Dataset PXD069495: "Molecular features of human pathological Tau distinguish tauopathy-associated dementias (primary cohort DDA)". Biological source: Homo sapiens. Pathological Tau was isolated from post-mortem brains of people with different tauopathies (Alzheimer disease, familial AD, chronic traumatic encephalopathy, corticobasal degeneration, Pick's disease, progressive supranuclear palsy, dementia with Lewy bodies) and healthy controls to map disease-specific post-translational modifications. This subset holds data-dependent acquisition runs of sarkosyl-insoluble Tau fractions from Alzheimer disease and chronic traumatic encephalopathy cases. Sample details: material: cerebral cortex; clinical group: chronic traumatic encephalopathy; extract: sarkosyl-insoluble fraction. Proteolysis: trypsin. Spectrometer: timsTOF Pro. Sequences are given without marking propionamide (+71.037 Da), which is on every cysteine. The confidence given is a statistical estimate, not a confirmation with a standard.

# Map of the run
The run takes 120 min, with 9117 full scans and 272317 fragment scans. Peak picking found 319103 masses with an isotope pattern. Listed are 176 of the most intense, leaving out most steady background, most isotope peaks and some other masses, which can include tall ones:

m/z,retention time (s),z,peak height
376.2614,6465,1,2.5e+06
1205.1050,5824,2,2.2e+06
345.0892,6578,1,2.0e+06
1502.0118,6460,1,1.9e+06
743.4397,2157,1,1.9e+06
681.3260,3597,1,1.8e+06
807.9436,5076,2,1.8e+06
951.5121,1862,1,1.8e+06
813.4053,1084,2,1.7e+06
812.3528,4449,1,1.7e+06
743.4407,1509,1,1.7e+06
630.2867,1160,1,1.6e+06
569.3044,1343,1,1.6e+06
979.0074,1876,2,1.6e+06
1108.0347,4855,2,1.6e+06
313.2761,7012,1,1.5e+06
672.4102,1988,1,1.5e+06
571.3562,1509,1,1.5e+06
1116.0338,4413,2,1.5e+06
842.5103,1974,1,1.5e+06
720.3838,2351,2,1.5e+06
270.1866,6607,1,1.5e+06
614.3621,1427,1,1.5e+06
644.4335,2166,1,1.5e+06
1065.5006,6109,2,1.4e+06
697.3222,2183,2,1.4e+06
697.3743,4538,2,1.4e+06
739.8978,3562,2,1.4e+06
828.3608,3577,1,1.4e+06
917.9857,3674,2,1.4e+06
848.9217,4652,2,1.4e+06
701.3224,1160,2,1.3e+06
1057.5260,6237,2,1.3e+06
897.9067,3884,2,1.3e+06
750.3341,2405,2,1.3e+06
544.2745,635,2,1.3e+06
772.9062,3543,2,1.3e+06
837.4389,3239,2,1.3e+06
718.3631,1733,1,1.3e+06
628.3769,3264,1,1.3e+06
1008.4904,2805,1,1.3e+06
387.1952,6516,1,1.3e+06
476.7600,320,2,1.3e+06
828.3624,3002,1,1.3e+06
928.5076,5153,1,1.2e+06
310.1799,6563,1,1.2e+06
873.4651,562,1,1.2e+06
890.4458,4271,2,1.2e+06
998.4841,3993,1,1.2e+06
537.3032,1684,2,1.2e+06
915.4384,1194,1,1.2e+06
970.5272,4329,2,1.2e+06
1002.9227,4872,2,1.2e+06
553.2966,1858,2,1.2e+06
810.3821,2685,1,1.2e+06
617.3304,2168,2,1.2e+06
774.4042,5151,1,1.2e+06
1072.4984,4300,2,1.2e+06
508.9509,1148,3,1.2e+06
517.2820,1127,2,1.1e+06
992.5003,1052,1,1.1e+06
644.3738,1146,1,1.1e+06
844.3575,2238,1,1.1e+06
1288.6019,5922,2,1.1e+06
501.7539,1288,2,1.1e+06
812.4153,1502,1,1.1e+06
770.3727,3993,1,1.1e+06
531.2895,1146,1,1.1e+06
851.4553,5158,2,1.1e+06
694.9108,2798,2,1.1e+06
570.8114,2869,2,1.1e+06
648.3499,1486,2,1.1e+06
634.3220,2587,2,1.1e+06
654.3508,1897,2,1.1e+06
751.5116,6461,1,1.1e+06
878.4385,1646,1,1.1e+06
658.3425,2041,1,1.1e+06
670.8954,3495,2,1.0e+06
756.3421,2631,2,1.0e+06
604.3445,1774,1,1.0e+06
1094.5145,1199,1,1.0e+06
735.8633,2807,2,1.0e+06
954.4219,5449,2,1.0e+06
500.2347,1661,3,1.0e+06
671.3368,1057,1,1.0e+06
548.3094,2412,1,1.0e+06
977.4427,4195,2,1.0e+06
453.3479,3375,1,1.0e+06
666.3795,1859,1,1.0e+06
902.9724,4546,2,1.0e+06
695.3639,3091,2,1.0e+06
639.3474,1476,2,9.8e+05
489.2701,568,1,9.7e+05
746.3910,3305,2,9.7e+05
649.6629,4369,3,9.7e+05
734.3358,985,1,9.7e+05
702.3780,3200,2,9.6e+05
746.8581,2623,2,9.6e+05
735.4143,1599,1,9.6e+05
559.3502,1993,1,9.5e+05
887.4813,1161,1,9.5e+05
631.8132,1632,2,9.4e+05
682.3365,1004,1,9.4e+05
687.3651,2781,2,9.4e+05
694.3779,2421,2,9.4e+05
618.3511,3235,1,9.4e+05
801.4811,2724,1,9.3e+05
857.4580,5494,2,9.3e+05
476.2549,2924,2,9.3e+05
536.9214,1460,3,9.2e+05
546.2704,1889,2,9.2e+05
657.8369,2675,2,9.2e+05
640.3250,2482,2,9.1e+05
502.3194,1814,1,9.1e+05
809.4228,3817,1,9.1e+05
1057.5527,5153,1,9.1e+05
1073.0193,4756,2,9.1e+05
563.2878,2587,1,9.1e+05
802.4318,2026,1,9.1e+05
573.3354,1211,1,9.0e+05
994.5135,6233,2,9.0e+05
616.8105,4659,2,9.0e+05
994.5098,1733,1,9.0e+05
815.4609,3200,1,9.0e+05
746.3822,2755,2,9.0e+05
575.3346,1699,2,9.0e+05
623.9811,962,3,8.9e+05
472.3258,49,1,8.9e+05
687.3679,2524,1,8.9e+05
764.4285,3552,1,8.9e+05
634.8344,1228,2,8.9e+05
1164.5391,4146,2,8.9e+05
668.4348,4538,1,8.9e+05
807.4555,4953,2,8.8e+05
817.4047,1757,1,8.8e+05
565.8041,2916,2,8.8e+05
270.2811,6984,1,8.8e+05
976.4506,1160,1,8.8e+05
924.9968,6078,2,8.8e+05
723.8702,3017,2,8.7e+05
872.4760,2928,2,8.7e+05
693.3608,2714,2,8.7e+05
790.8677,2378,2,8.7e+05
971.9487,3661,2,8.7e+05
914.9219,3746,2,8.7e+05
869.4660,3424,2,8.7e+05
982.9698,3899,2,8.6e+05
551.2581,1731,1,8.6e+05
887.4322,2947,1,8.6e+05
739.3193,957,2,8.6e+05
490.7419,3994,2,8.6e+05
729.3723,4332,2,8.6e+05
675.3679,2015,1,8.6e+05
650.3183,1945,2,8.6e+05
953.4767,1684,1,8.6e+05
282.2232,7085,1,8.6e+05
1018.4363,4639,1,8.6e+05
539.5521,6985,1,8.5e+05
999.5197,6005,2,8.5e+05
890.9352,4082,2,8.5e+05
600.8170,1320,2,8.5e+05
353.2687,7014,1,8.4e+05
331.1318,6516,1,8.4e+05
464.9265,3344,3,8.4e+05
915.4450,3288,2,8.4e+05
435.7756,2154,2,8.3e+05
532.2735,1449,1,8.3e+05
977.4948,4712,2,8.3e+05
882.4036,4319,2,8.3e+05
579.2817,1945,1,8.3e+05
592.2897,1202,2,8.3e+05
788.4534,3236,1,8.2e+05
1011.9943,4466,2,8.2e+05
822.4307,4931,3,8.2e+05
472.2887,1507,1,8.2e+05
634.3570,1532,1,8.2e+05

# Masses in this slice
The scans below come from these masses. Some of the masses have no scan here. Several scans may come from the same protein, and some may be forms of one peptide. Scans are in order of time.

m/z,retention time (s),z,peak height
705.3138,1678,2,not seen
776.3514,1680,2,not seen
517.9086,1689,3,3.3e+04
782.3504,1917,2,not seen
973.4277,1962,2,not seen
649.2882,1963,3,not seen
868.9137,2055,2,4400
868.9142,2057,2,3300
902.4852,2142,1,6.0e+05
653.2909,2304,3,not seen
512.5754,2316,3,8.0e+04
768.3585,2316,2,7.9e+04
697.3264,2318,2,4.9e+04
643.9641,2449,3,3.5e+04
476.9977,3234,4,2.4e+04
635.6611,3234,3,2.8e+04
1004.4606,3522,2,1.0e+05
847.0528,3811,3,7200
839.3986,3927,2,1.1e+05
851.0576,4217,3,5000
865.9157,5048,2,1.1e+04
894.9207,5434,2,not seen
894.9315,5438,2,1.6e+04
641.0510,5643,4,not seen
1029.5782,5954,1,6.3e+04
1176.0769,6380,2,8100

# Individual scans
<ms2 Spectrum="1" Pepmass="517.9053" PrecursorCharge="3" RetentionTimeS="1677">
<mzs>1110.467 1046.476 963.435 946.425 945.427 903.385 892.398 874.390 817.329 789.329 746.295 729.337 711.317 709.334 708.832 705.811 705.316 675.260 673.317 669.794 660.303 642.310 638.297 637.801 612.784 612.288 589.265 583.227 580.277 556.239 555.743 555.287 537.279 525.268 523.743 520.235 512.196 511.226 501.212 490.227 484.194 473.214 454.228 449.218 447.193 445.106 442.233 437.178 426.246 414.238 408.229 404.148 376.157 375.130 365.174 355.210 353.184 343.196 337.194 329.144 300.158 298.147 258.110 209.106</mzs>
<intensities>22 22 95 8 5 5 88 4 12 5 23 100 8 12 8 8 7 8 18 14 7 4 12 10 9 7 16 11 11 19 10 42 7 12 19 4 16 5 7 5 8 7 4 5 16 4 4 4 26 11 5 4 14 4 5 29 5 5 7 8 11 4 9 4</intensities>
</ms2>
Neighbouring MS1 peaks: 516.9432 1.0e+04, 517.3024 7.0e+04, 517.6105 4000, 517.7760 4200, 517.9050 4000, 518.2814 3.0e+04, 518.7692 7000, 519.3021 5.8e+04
Shortlist:
1. AAADLM(ox)AYCEAHAK (prob. 0.99)
Source protein: Guanine nucleotide-binding protein G(I)/G(S)/G(O) subunit gamma-2 (GNG2, P59768)
Matched peaks: 355.210 is y3, 426.246 is y4, 555.287 is y5, 729.337 is y6, 365.174 is y6^2, 892.398 is y7, 963.435 is y8, 1110.467 is y9, 555.743 is y9^2, 612.288 is y10^2, 669.794 is y11^2, 705.316 is y12^2, 329.144 is b4, 442.233 is b5, 589.265 is b6, 660.303 is b7, 537.279 is y5-18, 711.317 is y6-18, 874.390 is y7-18, 945.427 is y8-18, 946.425 is y8-17, 473.214 is y8-18^2, 1046.476 is y9-64, 523.743 is y9-64^2, 673.317 is y12-64^2, 525.268 is b6-64, 414.238 is a5, 258.110 is AAD internal, 300.158 is ADL internal, 376.157 is DLM(ox) internal, 447.193 is ADLM(ox) internal, 512.196 is CEAH internal, 705.811 is y12^2+i

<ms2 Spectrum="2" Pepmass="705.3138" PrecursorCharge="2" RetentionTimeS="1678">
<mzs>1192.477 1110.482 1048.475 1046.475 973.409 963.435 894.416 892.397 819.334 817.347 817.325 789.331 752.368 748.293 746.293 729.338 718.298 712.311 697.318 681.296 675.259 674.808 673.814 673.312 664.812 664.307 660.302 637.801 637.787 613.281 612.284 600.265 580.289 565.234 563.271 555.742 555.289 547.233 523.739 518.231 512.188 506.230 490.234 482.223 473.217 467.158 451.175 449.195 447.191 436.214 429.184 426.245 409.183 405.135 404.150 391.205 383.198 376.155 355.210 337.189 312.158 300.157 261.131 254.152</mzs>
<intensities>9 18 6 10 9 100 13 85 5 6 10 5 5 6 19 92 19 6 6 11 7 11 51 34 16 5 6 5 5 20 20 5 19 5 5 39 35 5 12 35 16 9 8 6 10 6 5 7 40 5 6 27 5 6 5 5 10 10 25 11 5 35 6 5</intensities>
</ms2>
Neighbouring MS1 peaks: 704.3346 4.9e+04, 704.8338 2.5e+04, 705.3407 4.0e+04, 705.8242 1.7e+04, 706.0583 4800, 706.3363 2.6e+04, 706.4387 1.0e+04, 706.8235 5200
Relative to scan 1, the neutral mass is about 142.08 Da lighter. Shared peaks include that scan's y4, y5, y6, y7, y8, y9, y9^2 and y10^2. Moved by the same mass: that scan's b5 to 300.157 (b3 here), b6 to 447.191 (b4 here), b7 to 518.231 (b5 here).
Shortlist:
1. ADLM(ox)AYCEAHAK (prob. 0.99)
Source protein: Guanine nucleotide-binding protein G(I)/G(S)/G(O) subunit gamma-2 (GNG2, P59768)
Matched peaks: 355.210 is y3, 426.245 is y4, 555.289 is y5, 729.338 is y6, 892.397 is y7, 963.435 is y8, 482.223 is y8^2, 1110.482 is y9, 555.742 is y9^2, 612.284 is y10^2, 300.157 is b3, 447.191 is b4, 518.231 is b5, 681.296 is b6, 1192.477 is b10, 712.311 is y6-17, 473.217 is y8-18^2, 1046.475 is y9-64, 523.739 is y9-64^2, 547.233 is y9-17^2, 429.184 is b4-18, 490.234 is a5, 673.312 is p-64^2, 376.155 is DLM(ox) internal, 409.183 is EAHA internal, 467.158 is YCE internal, 673.814 is p-64^2+i

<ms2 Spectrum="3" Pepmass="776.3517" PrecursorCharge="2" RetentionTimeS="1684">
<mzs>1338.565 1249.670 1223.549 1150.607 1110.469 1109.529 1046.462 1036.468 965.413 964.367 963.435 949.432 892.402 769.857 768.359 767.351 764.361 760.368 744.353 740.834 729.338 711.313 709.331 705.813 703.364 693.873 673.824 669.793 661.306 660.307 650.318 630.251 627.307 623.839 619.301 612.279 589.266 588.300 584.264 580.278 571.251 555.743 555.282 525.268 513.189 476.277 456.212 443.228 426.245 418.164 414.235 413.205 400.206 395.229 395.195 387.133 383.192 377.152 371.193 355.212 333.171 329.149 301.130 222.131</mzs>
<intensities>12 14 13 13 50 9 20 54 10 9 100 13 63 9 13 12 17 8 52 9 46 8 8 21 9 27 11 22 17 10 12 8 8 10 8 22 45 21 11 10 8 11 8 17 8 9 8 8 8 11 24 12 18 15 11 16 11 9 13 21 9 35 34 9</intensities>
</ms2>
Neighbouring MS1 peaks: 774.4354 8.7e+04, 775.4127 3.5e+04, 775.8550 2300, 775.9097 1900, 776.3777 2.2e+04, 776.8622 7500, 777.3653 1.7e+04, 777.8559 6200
Same neutral mass as scan 1, at another charge and at about the same time. Shared peaks include that scan's y5, y6, y7, y8, y9, y9^2, y10^2 and y11^2.
Shortlist:
1. AAADLM(ox)AYCEAHAK (prob. 0.99)
Source protein: Guanine nucleotide-binding protein G(I)/G(S)/G(O) subunit gamma-2 (GNG2, P59768)
Matched peaks: 355.212 is y3, 426.245 is y4, 555.282 is y5, 729.338 is y6, 892.402 is y7, 963.435 is y8, 1110.469 is y9, 555.743 is y9^2, 1223.549 is y10, 612.279 is y10^2, 1338.565 is y11, 669.793 is y11^2, 740.834 is y13^2, 329.149 is b4, 589.266 is b6, 660.307 is b7, 711.313 is y6-18, 580.278 is y10-64^2, 525.268 is b6-64, 571.251 is b6-18, 744.353 is p-64^2, 767.351 is p-18^2, 371.193 is AADL internal

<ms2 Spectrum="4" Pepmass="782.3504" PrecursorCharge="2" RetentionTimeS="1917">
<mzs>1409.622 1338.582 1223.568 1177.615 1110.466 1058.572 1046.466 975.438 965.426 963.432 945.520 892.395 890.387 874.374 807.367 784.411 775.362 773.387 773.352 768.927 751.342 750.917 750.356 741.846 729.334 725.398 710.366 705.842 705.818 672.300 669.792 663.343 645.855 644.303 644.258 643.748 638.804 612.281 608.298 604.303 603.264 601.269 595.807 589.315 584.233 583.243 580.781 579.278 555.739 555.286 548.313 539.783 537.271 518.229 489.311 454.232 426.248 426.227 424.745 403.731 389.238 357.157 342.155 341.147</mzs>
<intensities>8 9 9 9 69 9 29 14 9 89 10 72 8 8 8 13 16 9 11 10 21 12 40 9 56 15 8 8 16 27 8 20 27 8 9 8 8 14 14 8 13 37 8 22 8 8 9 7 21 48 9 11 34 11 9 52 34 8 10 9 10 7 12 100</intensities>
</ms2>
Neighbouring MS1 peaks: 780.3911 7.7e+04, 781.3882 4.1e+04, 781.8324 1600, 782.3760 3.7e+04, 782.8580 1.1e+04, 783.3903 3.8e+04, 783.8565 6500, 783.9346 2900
Shortlist: none found

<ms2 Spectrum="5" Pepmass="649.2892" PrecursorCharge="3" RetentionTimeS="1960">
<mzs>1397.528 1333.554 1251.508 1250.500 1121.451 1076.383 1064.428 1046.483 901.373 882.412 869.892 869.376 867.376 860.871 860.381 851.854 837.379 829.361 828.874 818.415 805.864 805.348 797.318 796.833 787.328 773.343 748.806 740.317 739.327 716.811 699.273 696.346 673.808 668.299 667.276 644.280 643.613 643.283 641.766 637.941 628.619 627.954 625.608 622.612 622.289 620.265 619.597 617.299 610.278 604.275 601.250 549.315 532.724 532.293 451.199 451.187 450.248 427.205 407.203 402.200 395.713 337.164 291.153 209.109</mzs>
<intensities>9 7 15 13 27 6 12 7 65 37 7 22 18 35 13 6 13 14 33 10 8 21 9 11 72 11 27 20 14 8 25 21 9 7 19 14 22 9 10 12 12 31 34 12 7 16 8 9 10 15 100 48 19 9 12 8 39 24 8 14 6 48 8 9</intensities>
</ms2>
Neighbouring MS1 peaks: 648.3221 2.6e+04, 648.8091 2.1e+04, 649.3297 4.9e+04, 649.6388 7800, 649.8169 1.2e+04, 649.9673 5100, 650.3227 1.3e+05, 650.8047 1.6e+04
Shortlist:
1. AHQLVM(ox)EGYNWCHDR (prob. 0.99)
Source protein: Serine/threonine-protein phosphatase 2A catalytic subunit beta isoform (PPP2CB, P62714) (or a close relative)
Matched peaks: 427.205 is y3, 601.250 is y4, 787.328 is y5, 901.373 is y6, 451.187 is y6^2, 1064.428 is y7, 532.724 is y7^2, 1121.451 is y8, 1250.500 is y9, 1397.528 is y10, 699.273 is y10^2, 748.806 is y11^2, 805.348 is y12^2, 869.376 is y13^2, 625.608 is y14^3, 337.164 is b3, 450.248 is b4, 549.315 is b5, 696.346 is b6, 882.412 is b8, 667.276 is y10-64^2, 716.811 is y11-64^2, 773.343 is y12-64^2, 796.833 is y12-17^2, 837.379 is y13-64^2, 860.381 is y13-18^2, 860.871 is y13-17^2, 532.293 is b5-17, 818.415 is b8-64, 627.954 is p-64^3, 643.283 is p-18^3, 643.613 is p-17^3, 1251.508 is y9+i

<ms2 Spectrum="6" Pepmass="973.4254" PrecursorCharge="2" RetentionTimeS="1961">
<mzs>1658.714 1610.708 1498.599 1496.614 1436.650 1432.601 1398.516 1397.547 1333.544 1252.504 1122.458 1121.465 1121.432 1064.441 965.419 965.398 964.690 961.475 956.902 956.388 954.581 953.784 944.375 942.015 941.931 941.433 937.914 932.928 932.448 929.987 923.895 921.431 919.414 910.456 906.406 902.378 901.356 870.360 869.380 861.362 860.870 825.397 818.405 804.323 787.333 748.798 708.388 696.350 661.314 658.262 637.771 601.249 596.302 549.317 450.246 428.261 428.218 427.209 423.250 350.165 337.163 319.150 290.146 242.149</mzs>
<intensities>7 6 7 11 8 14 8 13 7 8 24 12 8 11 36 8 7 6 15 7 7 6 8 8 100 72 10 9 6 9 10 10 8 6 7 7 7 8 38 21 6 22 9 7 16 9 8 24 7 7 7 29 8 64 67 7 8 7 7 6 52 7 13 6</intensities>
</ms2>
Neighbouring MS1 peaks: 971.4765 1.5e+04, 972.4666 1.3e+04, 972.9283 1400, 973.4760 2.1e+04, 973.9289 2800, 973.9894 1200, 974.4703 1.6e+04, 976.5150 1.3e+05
The same neutral mass as scan 5, at another charge and at about the same time. Shared peaks include that scan's y3, y4, y5, y7, y8, y10, y11^2 and y13^2.
Shortlist:
1. AHQLVM(ox)EGYNWCHDR (prob. 0.99)
Source protein: Serine/threonine-protein phosphatase 2A catalytic subunit beta isoform (PPP2CB, P62714) (or a close relative)
Matched peaks: 290.146 is y2, 427.209 is y3, 601.249 is y4, 787.333 is y5, 1064.441 is y7, 1121.465 is y8, 1397.547 is y10, 1496.614 is y11, 748.798 is y11^2, 869.380 is y13^2, 937.914 is y14^2, 337.163 is b3, 450.246 is b4, 549.317 is b5, 696.350 is b6, 825.397 is b7, 1333.544 is y10-64, 860.870 is y13-17^2, 319.150 is b3-18, 941.433 is p-64^2, 242.149 is QL internal, 941.931 is p-64^2+i

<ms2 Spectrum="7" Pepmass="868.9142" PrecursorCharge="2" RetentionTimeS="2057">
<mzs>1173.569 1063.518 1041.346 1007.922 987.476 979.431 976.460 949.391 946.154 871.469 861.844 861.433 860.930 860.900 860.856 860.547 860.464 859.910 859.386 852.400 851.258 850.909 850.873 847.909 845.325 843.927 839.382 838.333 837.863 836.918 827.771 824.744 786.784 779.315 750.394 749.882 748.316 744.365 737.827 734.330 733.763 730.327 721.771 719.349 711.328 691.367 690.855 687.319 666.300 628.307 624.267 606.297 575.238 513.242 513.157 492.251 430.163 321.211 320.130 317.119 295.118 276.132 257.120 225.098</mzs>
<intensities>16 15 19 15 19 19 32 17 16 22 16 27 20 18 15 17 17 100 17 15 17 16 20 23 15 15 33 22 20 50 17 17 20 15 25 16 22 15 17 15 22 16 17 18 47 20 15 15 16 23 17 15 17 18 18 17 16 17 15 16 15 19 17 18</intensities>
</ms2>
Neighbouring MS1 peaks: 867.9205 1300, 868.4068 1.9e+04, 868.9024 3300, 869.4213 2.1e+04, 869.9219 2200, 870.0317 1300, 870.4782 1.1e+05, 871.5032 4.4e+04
Shortlist:
1. ELVQQYHQFQCSR (prob. 0.90)
Source protein: BRISC and BRCA1-A complex member 2 (BABAM2, Q9NXR7)
Matched peaks: 711.328 is y5, 839.382 is y6, 976.460 is y7, 1173.569 is b9, 744.365 is b6-17, 859.910 is p-18^2

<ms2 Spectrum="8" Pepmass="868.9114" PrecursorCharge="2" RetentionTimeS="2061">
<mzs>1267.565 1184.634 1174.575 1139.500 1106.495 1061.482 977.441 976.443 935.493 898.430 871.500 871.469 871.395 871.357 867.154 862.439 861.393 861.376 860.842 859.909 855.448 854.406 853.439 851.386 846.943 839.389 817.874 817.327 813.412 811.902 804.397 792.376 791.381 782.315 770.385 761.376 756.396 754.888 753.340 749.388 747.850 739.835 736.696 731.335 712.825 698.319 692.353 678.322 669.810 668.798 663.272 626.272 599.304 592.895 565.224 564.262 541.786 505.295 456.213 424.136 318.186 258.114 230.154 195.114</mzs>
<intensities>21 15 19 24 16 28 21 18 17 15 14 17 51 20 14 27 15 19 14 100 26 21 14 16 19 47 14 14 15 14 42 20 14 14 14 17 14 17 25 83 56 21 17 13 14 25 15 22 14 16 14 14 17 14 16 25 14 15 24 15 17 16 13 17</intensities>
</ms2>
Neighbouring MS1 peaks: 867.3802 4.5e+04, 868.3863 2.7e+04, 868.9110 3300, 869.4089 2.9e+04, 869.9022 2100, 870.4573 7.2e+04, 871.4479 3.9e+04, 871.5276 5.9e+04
Shortlist:
1. ELVQQYHQFQCSR (prob. 0.99)
Source protein: BRISC and BRCA1-A complex member 2 (BABAM2, Q9NXR7)
Matched peaks: 564.262 is y4, 839.389 is y6, 976.443 is y7, 1139.500 is y8, 1267.565 is y9, 698.319 is y10^2, 747.850 is y11^2, 804.397 is y12^2, 761.376 is b6, 898.430 is b7, 859.909 is p-18^2, 977.441 is y7+i

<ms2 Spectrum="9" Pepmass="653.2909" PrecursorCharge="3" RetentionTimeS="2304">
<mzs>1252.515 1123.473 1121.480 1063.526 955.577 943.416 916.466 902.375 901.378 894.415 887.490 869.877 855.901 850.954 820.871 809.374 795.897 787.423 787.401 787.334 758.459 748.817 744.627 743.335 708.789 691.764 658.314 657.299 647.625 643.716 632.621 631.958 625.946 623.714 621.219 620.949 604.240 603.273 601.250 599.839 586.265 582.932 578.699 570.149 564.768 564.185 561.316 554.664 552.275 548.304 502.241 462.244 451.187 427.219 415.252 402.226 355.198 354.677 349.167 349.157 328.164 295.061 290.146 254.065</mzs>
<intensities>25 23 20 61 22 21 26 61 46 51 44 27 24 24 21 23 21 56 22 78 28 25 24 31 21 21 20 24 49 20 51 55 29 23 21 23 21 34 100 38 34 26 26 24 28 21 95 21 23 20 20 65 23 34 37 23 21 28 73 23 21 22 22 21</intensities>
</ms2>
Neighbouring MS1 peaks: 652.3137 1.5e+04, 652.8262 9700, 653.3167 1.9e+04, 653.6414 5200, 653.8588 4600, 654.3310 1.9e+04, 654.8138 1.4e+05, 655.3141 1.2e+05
Shortlist:
1. (fo)-AHQLVMEGYNWCHDR (prob. 0.35)
2. something else (prob. 0.65)
Source protein: Serine/threonine-protein phosphatase 2A catalytic subunit beta isoform (PPP2CB, P62714) (or a close relative), if the peptide is right
Matched peaks: 290.146 is y2, 601.250 is y4, 787.334 is y5, 901.378 is y6, 451.187 is y6^2, 1121.480 is y8, 354.677 is b6^2, 894.415 is b8, 586.265 is b10^2

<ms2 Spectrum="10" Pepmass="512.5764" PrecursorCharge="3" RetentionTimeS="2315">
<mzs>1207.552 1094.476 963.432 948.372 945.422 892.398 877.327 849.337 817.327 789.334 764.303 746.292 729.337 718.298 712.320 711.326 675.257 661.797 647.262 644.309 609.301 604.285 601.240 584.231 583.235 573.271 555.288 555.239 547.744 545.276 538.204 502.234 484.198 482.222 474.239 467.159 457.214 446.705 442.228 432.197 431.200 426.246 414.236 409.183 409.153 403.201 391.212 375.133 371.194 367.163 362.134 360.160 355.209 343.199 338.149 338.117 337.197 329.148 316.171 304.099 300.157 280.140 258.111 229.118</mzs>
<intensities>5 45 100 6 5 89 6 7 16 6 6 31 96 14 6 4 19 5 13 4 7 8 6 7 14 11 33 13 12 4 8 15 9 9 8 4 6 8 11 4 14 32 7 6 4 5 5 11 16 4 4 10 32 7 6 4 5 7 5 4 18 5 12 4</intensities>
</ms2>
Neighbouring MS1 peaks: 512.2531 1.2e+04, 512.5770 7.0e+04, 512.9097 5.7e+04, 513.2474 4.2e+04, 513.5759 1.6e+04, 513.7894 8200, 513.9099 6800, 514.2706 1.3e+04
Compared with scan 3, this peptide measures about 15.98 Da lighter. The peaks in common include that scan's b4, y3, y4, y5, y6, y7 and y8. Moved by the same mass, divided by the ion's charge: scan 3's b6 to 573.271, y9 to 1094.476, y9^2 to 547.744, y10 to 1207.552, y10^2 to 604.285.
Shortlist:
1. AAADLMAYCEAHAK (prob. 0.99)
Source protein: Guanine nucleotide-binding protein G(I)/G(S)/G(O) subunit gamma-2 (GNG2, P59768)
Matched peaks: 355.209 is y3, 426.246 is y4, 555.288 is y5, 729.337 is y6, 892.398 is y7, 446.705 is y7^2, 963.432 is y8, 482.222 is y8^2, 1094.476 is y9, 547.744 is y9^2, 1207.552 is y10, 604.285 is y10^2, 661.797 is y11^2, 329.148 is b4, 442.228 is b5, 573.271 is b6, 644.309 is b7, 337.197 is y3-18, 711.326 is y6-18, 945.422 is y8-18, 414.236 is a5, 545.276 is a6, 229.118 is DL internal, 258.111 is AAD internal, 280.140 is AHA internal, 300.157 is ADL internal, 304.099 is CE internal, 316.171 is LMA internal, 338.117 is YC internal, 360.160 is DLM internal, 371.194 is AADL internal, 375.133 is CEA internal, 409.153 is AYC internal, 409.183 is EAHA internal, 467.159 is YCE internal

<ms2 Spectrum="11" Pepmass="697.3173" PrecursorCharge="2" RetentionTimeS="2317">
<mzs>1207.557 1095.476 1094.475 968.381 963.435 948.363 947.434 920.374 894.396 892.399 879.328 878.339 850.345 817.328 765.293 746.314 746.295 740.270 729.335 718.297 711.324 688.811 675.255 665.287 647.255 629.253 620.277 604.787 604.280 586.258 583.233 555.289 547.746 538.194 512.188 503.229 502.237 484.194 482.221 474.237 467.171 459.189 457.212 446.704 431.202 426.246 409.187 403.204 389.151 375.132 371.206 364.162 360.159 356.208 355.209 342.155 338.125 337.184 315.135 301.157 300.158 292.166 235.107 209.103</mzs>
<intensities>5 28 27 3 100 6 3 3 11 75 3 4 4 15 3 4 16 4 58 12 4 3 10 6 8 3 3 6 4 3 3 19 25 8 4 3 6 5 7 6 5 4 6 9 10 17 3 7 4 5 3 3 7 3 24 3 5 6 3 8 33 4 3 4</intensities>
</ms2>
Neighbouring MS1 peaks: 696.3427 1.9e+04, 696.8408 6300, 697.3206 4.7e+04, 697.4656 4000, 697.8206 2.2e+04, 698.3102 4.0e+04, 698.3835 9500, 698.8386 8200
Against scan 2, this peptide measures about 15.99 Da lighter. The peaks in common include scan 2's b3, y3, y4, y5, y6, y7, y8 and y8^2. Shifted by that mass, divided by the ion's charge: that scan's b4 to 431.202, b5 to 502.237, b6 to 665.287, y9 to 1094.475, y9^2 to 547.746.
Shortlist:
1. ADLMAYCEAHAK (prob. 0.99)
Source protein: Guanine nucleotide-binding protein G(I)/G(S)/G(O) subunit gamma-2 (GNG2, P59768)
Matched peaks: 355.209 is y3, 426.246 is y4, 555.289 is y5, 729.335 is y6, 892.399 is y7, 446.704 is y7^2, 963.435 is y8, 482.221 is y8^2, 1094.475 is y9, 547.746 is y9^2, 1207.557 is y10, 604.280 is y10^2, 300.158 is b3, 431.202 is b4, 502.237 is b5, 665.287 is b6, 968.381 is b8, 711.324 is y6-18, 403.204 is a4, 474.237 is a5, 688.811 is p-17^2, 209.103 is AH internal, 235.107 is AY internal, 360.159 is DLM internal, 375.132 is CEA internal, 538.194 is AYCE internal, 1095.476 is y9+i

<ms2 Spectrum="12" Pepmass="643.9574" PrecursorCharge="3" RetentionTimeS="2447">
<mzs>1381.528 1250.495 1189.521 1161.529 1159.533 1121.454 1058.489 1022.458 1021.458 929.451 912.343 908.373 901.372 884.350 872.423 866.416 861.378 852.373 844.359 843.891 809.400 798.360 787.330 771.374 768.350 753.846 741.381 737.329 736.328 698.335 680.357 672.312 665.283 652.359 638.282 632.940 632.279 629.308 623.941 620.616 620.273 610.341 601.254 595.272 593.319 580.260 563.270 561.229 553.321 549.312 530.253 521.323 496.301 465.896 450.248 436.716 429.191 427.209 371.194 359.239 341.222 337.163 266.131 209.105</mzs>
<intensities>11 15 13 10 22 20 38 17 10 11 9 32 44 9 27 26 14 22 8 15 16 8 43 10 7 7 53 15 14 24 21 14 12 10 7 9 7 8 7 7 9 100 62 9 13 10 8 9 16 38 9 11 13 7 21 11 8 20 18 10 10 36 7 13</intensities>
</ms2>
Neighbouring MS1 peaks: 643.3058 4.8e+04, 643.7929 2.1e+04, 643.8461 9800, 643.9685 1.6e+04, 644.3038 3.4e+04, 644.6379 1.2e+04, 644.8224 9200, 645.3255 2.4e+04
Compared with scan 6, this peptide measures about 15.99 Da lighter. Recurring here: that scan's b3, b4, b5, y3, y4, y5 and y8. Shifted by that mass, divided by the ion's charge: scan 6's b6 to 680.357, b7 to 809.400, y13^2 to 861.378.
Shortlist:
1. AHQLVMEGYNWCHDR (prob. 0.99)
Source protein: Serine/threonine-protein phosphatase 2A catalytic subunit beta isoform (PPP2CB, P62714) (or a close relative)
Matched peaks: 427.209 is y3, 601.254 is y4, 787.330 is y5, 901.372 is y6, 1121.454 is y8, 561.229 is y8^2, 1250.495 is y9, 1381.528 is y10, 861.378 is y13^2, 620.273 is y14^3, 209.105 is b2, 337.163 is b3, 450.248 is b4, 549.312 is b5, 680.357 is b6, 809.400 is b7, 866.416 is b8, 884.350 is y6-17, 852.373 is y13-18^2, 563.270 is b10-18^2, 521.323 is a5, 652.359 is a6, 638.282 is p-17^3

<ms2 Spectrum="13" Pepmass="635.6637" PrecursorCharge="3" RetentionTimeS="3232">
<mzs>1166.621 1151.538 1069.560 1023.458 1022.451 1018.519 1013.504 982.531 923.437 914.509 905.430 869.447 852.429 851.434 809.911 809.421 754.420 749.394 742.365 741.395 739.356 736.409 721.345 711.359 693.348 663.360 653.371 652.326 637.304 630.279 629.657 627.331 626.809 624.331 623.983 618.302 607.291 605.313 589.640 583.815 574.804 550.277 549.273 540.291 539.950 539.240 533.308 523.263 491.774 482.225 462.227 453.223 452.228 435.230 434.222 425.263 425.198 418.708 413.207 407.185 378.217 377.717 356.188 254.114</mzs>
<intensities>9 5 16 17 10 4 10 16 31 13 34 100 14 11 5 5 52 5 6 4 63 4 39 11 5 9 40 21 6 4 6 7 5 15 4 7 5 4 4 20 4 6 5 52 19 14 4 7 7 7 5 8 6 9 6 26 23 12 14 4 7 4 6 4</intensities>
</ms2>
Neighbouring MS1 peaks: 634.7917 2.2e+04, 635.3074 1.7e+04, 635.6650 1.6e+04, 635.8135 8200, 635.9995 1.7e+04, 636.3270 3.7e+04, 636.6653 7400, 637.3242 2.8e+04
Shortlist:
1. CLHGGLSPSIDTLDHIR (prob. 0.99)
Source protein: Serine/threonine-protein phosphatase 2A catalytic subunit beta isoform (PPP2CB, P62714) (or a close relative)
Matched peaks: 425.263 is y3, 540.291 is y4, 653.371 is y5, 754.420 is y6, 377.717 is y6^2, 869.447 is y7, 435.230 is y7^2, 982.531 is y8, 491.774 is y8^2, 1069.560 is y9, 1166.621 is y10, 583.815 is y10^2, 627.331 is y11^2, 809.421 is y15^2, 539.950 is y15^3, 425.198 is b3, 482.225 is b4, 539.240 is b5, 652.326 is b6, 739.356 is b7, 418.708 is b8^2, 923.437 is b9, 462.227 is b9^2, 1151.538 is b11, 626.809 is b12^2, 523.263 is y4-17, 736.409 is y6-18, 851.434 is y7-18, 852.429 is y7-17, 574.804 is y10-18^2, 407.185 is b3-18, 721.345 is b7-18, 905.430 is b9-18, 453.223 is b9-18^2, 1018.519 is b10-18, 624.331 is a6, 711.359 is a7, 629.657 is p-18^3, 413.207 is PSID internal

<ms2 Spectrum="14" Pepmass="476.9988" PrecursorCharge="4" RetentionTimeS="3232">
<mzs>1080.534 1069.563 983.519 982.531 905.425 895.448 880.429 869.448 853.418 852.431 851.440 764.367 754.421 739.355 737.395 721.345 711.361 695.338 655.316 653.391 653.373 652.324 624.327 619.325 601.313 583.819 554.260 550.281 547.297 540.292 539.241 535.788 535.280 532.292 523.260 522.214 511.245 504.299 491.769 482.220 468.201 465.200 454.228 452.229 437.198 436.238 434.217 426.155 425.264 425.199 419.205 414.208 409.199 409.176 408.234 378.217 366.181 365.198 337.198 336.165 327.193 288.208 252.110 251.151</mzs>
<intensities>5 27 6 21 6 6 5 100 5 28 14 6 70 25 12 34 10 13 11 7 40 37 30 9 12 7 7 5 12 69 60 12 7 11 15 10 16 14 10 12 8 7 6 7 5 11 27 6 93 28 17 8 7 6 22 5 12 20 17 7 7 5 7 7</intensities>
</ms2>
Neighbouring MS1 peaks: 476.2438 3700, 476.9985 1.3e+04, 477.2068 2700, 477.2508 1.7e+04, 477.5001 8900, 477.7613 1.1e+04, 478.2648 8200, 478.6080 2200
The same neutral mass as scan 13, in a different charge state and at about the same time. Recurring here: that scan's y4, y5, y6, y7, y8, y8^2, y9 and y10^2.
Shortlist:
1. CLHGGLSPSIDTLDHIR (prob. 0.99)
Source protein: Serine/threonine-protein phosphatase 2A catalytic subunit beta isoform (PPP2CB, P62714) (or a close relative)
Matched peaks: 425.264 is y3, 540.292 is y4, 653.373 is y5, 327.193 is y5^2, 754.421 is y6, 869.448 is y7, 982.531 is y8, 491.769 is y8^2, 1069.563 is y9, 535.280 is y9^2, 583.819 is y10^2, 425.199 is b3, 482.220 is b4, 539.241 is b5, 652.324 is b6, 739.355 is b7, 408.234 is y3-17, 523.260 is y4-17, 737.395 is y6-17, 851.440 is y7-18, 852.431 is y7-17, 721.345 is b7-18, 905.425 is b9-18, 511.245 is a5, 624.327 is a6, 711.361 is a7, 251.151 is LH internal, 252.110 is HGG internal

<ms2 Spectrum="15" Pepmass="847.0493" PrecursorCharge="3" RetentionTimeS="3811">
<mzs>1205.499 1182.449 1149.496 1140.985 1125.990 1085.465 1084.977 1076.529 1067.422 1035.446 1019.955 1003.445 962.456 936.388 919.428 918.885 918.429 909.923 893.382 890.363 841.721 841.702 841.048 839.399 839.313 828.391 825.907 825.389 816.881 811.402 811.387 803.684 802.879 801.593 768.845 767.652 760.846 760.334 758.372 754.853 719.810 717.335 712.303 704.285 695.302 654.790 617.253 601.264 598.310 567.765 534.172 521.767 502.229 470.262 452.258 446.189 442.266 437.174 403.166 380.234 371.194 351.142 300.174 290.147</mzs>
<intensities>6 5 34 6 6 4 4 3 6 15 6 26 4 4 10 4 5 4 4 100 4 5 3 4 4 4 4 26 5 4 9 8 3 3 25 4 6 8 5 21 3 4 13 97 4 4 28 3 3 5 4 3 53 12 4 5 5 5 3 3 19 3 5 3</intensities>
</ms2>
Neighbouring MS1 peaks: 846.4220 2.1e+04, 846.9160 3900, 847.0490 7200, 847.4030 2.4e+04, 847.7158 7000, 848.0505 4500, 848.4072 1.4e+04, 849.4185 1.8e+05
Shortlist:
1. LQEVPHEGPM(ox)CDLLWSDPDDR (prob. 0.99)
Source protein: Serine/threonine-protein phosphatase 2A catalytic subunit beta isoform (PPP2CB, P62714) (or a close relative)
Matched peaks: 290.147 is y2, 502.229 is y4, 617.253 is y5, 704.285 is y6, 890.363 is y7, 1003.445 is y8, 1035.446 is y17^2, 1084.977 is y18^2, 1149.496 is y19^2, 371.194 is b3, 470.262 is b4, 567.765 is b10^2, 654.790 is b11^2, 712.303 is b12^2, 768.845 is b13^2, 825.389 is b14^2, 918.429 is b15^2, 437.174 is y7-17^2, 1140.985 is y19-17^2, 760.334 is b13-17^2, 816.881 is b14-17^2, 909.923 is b15-17^2, 442.266 is a4, 841.048 is p-18^3, 300.174 is LW internal, 403.166 is CDL internal, 534.172 is PM(ox)CD internal

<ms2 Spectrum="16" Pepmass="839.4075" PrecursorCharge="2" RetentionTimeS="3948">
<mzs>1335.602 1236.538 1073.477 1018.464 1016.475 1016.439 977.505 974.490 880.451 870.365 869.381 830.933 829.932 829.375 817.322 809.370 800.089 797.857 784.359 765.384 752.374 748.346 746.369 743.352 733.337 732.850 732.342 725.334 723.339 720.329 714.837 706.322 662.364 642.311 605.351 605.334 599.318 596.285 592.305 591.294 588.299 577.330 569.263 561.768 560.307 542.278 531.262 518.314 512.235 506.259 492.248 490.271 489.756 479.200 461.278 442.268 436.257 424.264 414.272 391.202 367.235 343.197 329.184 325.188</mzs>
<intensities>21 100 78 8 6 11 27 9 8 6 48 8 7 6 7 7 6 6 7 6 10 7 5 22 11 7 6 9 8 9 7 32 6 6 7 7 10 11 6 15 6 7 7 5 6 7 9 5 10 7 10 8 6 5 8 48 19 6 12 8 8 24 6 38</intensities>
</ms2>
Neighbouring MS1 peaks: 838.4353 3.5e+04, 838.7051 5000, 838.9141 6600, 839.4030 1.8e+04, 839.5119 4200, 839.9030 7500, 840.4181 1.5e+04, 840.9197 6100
Shortlist:
1. ITQVYGFYDECLR (prob. 0.99)
Source protein: Serine/threonine-protein phosphatase 2A catalytic subunit beta isoform (PPP2CB, P62714) (or a close relative)
Matched peaks: 591.294 is y4, 706.322 is y5, 869.381 is y6, 1016.439 is y7, 1073.477 is y8, 1236.538 is y9, 1335.602 is y10, 732.342 is y11^2, 343.197 is b3, 442.268 is b4, 605.334 is b5, 723.339 is y11-18^2, 325.188 is b3-18, 588.299 is b5-17, 414.272 is a4, 329.184 is TQV internal, 391.202 is QVY internal, 492.248 is TQVY internal

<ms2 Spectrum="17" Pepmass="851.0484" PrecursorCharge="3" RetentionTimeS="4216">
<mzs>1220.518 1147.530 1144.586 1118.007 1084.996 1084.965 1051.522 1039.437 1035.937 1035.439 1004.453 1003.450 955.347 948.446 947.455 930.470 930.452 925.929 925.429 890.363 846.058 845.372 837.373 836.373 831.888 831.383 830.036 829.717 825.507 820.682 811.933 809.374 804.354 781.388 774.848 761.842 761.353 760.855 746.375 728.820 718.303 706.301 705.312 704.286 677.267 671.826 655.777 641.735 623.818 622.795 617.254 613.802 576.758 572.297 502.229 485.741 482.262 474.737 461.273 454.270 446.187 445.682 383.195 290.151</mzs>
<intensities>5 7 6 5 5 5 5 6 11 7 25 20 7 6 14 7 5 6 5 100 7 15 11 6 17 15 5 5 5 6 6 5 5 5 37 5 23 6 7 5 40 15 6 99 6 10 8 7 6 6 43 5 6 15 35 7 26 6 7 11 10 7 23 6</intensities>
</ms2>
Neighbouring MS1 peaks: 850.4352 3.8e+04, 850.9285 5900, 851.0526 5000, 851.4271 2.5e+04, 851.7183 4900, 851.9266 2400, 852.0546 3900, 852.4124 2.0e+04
Shortlist:
1. (fo)-LQEVPHEGPMCDLLWSDPDDR (prob. 0.25)
2. something else (prob. 0.75)
Source protein: Serine/threonine-protein phosphatase 2A catalytic subunit beta isoform (PPP2CB, P62714) (or a close relative), if the peptide is right
Matched peaks: 290.151 is y2, 502.229 is y4, 617.254 is y5, 704.286 is y6, 890.363 is y7, 445.682 is y7^2, 1003.450 is y8, 718.303 is b12^2, 774.848 is b13^2, 831.383 is b14^2, 845.372 is p-17^3, 831.888 is b14^2+i, 1004.453 is y8+i

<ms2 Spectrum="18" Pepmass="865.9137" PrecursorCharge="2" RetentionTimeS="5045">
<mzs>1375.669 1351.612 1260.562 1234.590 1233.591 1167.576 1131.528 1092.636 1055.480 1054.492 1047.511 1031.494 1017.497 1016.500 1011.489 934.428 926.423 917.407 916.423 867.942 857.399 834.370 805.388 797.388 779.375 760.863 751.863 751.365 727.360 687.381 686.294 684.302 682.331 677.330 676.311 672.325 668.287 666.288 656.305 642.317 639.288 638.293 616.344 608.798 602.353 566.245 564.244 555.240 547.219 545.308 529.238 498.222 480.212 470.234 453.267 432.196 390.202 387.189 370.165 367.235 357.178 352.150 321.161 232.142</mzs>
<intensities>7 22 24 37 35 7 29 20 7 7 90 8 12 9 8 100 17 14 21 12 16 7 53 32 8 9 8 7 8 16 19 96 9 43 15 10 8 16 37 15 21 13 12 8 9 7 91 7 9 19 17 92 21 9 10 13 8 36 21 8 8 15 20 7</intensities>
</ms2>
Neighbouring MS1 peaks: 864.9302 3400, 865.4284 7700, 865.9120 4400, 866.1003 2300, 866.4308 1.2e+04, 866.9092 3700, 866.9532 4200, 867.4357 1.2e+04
Shortlist:
1. (+26)-ELDQWVEQLNECK (prob. 0.40)
2. something else (prob. 0.60)
Source protein: Serine/threonine-protein phosphatase 2A catalytic subunit beta isoform (PPP2CB, P62714), if the peptide is right
Matched peaks: 321.161 is y2, 564.244 is y4, 677.330 is y5, 805.388 is y6, 934.428 is y7, 797.388 is b6, 926.423 is b7, 1054.492 is b8, 1167.576 is b9, 432.196 is y3-18, 547.219 is y4-17, 916.423 is y7-18, 917.407 is y7-17, 779.375 is b6-18, 857.399 is p-17^2, 357.178 is LDQ internal, 529.238 is DQWV internal

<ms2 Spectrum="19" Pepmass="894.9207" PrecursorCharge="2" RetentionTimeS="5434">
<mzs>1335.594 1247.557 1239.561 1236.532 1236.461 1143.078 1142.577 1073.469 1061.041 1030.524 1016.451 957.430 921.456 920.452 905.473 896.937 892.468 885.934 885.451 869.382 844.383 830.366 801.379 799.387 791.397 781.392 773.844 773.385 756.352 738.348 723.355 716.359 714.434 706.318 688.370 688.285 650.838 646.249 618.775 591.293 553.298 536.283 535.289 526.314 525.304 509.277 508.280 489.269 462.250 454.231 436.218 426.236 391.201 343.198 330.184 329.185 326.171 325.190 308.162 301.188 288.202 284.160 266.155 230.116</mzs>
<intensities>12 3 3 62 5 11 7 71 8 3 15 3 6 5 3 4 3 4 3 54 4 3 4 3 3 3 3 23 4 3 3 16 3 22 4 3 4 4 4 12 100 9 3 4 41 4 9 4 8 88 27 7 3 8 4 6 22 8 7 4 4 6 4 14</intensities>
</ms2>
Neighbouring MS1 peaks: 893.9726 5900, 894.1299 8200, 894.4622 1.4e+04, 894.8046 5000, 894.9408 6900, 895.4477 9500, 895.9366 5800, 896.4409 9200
Against scan 16, the neutral mass is about 111.03 Da heavier. The peaks in common include that scan's y4, y5, y6, y7, y8, y9 and y10. Moved by the same mass: scan 16's b3 to 454.231 (b4 here), b4 to 553.298 (b5 here), b5 to 716.359 (b6 here).
Shortlist:
1. (pyro)-QITQVYGFYDECLR (prob. 0.99)
Source protein: Serine/threonine-protein phosphatase 2A catalytic subunit beta isoform (PPP2CB, P62714) (or a close relative)
Matched peaks: 288.202 is y2, 462.250 is y3, 591.293 is y4, 706.318 is y5, 869.382 is y6, 1016.451 is y7, 1073.469 is y8, 1236.532 is y9, 618.775 is y9^2, 1335.594 is y10, 326.171 is b3, 454.231 is b4, 553.298 is b5, 716.359 is b6, 773.385 is b7, 920.452 is b8, 773.844 is y12-18^2, 308.162 is b3-18, 436.218 is b4-18, 535.289 is b5-18, 756.352 is b7-17, 426.236 is a4, 525.304 is a5, 688.370 is a6, 230.116 is TQ internal, 325.190 is ITQ-18 internal, 343.198 is ITQ internal, 391.201 is QVY internal

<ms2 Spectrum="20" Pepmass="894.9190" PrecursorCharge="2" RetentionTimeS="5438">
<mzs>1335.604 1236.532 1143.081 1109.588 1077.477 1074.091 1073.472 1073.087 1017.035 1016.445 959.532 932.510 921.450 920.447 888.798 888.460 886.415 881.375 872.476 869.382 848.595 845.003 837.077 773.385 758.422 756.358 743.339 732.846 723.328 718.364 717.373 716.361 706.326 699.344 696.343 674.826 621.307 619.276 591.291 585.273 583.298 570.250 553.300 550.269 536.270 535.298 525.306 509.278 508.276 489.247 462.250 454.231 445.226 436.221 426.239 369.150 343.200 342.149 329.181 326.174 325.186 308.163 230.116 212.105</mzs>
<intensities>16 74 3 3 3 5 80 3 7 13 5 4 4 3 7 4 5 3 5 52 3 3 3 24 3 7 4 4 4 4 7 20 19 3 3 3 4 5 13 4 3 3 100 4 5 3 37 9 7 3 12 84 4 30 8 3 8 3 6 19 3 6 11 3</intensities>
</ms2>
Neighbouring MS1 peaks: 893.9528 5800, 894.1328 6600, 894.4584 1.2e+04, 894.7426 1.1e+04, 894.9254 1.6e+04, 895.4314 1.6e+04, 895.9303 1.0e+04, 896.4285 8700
Same precursor as scan 19 and at about the same time. The peaks in common include scan 19's y3, y4, y5, y6, y7, y8, y9 and y10.
Shortlist:
1. (pyro)-QITQVYGFYDECLR (prob. 0.99)
Source protein: Serine/threonine-protein phosphatase 2A catalytic subunit beta isoform (PPP2CB, P62714) (or a close relative)
Matched peaks: 462.250 is y3, 591.291 is y4, 706.326 is y5, 869.382 is y6, 1016.445 is y7, 1073.472 is y8, 1236.532 is y9, 1335.604 is y10, 326.174 is b3, 454.231 is b4, 553.300 is b5, 716.361 is b6, 773.385 is b7, 920.447 is b8, 445.226 is y3-17, 723.328 is y11-18^2, 308.163 is b3-18, 436.221 is b4-18, 536.270 is b5-17, 699.344 is b6-17, 756.358 is b7-17, 525.306 is a5, 886.415 is p-17^2, 230.116 is TQ internal, 325.186 is ITQ-18 internal, 329.181 is TQV internal, 343.200 is ITQ internal, 921.450 is b8+i

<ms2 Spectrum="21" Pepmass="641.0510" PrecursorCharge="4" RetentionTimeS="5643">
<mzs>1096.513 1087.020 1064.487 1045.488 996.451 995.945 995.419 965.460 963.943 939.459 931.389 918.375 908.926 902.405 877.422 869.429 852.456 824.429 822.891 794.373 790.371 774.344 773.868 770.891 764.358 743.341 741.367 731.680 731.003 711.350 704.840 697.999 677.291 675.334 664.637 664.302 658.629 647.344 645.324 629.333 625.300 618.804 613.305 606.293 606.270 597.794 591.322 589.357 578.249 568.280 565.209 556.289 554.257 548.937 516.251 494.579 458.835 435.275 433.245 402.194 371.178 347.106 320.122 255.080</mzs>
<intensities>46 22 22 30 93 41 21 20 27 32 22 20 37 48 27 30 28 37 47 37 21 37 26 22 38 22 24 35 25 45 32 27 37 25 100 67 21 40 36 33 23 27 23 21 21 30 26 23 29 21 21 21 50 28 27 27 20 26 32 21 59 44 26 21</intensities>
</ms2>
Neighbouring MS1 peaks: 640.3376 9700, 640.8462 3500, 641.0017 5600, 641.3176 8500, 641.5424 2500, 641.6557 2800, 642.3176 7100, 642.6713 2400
Shortlist:
1. CPVTVCGDVHGQFHDLM(ox)ELFR (prob. 0.99)
Source protein: Serine/threonine-protein phosphatase 2A catalytic subunit beta isoform (PPP2CB, P62714) (or a close relative)
Matched peaks: 435.275 is y3, 711.350 is y5, 824.429 is y6, 939.459 is y7, 704.840 is y11^2, 822.891 is y13^2, 548.937 is y13^3, 908.926 is y15^2, 606.293 is y15^3, 995.945 is y16^2, 664.302 is y16^3, 1045.488 is y17^2, 731.003 is y18^3, 371.178 is b3, 743.341 is b13^2, 764.358 is y12-18^2, 1087.020 is y18-18^2, 664.637 is y16^3+i, 996.451 is y16^2+i

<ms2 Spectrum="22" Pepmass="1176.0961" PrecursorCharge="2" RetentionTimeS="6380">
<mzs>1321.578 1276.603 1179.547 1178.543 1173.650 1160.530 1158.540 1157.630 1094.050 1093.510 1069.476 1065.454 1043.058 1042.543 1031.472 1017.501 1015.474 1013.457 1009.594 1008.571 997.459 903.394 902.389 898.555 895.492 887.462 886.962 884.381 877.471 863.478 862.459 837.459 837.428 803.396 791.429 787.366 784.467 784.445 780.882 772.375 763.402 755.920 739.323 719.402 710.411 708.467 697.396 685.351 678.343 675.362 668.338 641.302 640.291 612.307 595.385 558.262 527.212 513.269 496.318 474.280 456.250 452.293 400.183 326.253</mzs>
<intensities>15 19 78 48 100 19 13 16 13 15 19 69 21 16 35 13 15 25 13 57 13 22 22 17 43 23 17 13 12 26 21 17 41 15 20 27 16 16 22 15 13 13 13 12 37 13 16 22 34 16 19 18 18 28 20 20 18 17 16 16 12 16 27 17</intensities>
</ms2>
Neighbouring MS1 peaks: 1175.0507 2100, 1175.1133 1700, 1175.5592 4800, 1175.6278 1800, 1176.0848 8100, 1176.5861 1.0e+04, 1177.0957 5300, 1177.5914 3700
Shortlist:
1. YFTDLFDYLPLTALVDGQIF (prob. 0.90)
Source protein: Serine/threonine-protein phosphatase 2A catalytic subunit beta isoform (PPP2CB, P62714) (or a close relative)
Matched peaks: 678.343 is y6, 791.429 is y7, 862.459 is y8, 1173.650 is y11, 527.212 is b4, 640.291 is b5, 787.366 is b6, 902.389 is b7, 1065.454 is b8, 1178.543 is b9, 884.381 is b7-18, 1160.530 is b9-18, 400.183 is VDGQ internal, 903.394 is b7+i

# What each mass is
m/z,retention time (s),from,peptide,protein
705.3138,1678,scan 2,ADLM(ox)AYCEAHAK,GNG2
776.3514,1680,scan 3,AAADLM(ox)AYCEAHAK,GNG2
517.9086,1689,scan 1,AAADLM(ox)AYCEAHAK,GNG2
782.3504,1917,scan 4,no label,-
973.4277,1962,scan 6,AHQLVM(ox)EGYNWCHDR,PPP2CB (or a close relative)
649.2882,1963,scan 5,AHQLVM(ox)EGYNWCHDR,PPP2CB (or a close relative)
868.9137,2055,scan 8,ELVQQYHQFQCSR,BABAM2
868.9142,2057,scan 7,ELVQQYHQFQCSR,BABAM2
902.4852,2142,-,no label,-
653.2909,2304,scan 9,(fo)-AHQLVMEGYNWCHDR (only a guess),"PPP2CB (or a close relative), if the peptide is right"
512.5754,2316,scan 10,AAADLMAYCEAHAK,GNG2
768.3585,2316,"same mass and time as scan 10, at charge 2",AAADLMAYCEAHAK,GNG2
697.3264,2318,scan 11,ADLMAYCEAHAK,GNG2
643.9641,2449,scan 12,AHQLVMEGYNWCHDR,PPP2CB (or a close relative)
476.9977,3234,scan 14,CLHGGLSPSIDTLDHIR,PPP2CB (or a close relative)
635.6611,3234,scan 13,CLHGGLSPSIDTLDHIR,PPP2CB (or a close relative)
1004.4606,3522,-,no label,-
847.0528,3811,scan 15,LQEVPHEGPM(ox)CDLLWSDPDDR,PPP2CB (or a close relative)
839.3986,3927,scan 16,ITQVYGFYDECLR,PPP2CB (or a close relative)
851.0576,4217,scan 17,(fo)-LQEVPHEGPMCDLLWSDPDDR (only a guess),"PPP2CB (or a close relative), if the peptide is right"
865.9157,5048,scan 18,(+26)-ELDQWVEQLNECK (only a guess),"PPP2CB, if the peptide is right"
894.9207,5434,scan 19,(pyro)-QITQVYGFYDECLR,PPP2CB (or a close relative)
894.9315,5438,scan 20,(pyro)-QITQVYGFYDECLR,PPP2CB (or a close relative)
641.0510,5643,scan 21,CPVTVCGDVHGQFHDLM(ox)ELFR,PPP2CB (or a close relative)
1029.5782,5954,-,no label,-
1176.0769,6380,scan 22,YFTDLFDYLPLTALVDGQIF,PPP2CB (or a close relative)

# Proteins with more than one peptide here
- Scans 1, 2, 3, 10 and 11: 2 peptides of Guanine nucleotide-binding protein G(I)/G(S)/G(O) subunit gamma-2 (GNG2, P59768). These scans cover residues 33-46 of its 71 residues.
- Scans 5, 6, 12, 13, 14, 15, 16, 19, 20, 21 and 22: 7 peptides of Serine/threonine-protein phosphatase 2A catalytic subunit beta isoform (PPP2CB, P62714). These scans cover residues 50-70, 122-135, 145-181, 186-206 and 240-254 of its 309 residues. Each could also come from a close relative. Scans 9, 17 and 18 may belong here too.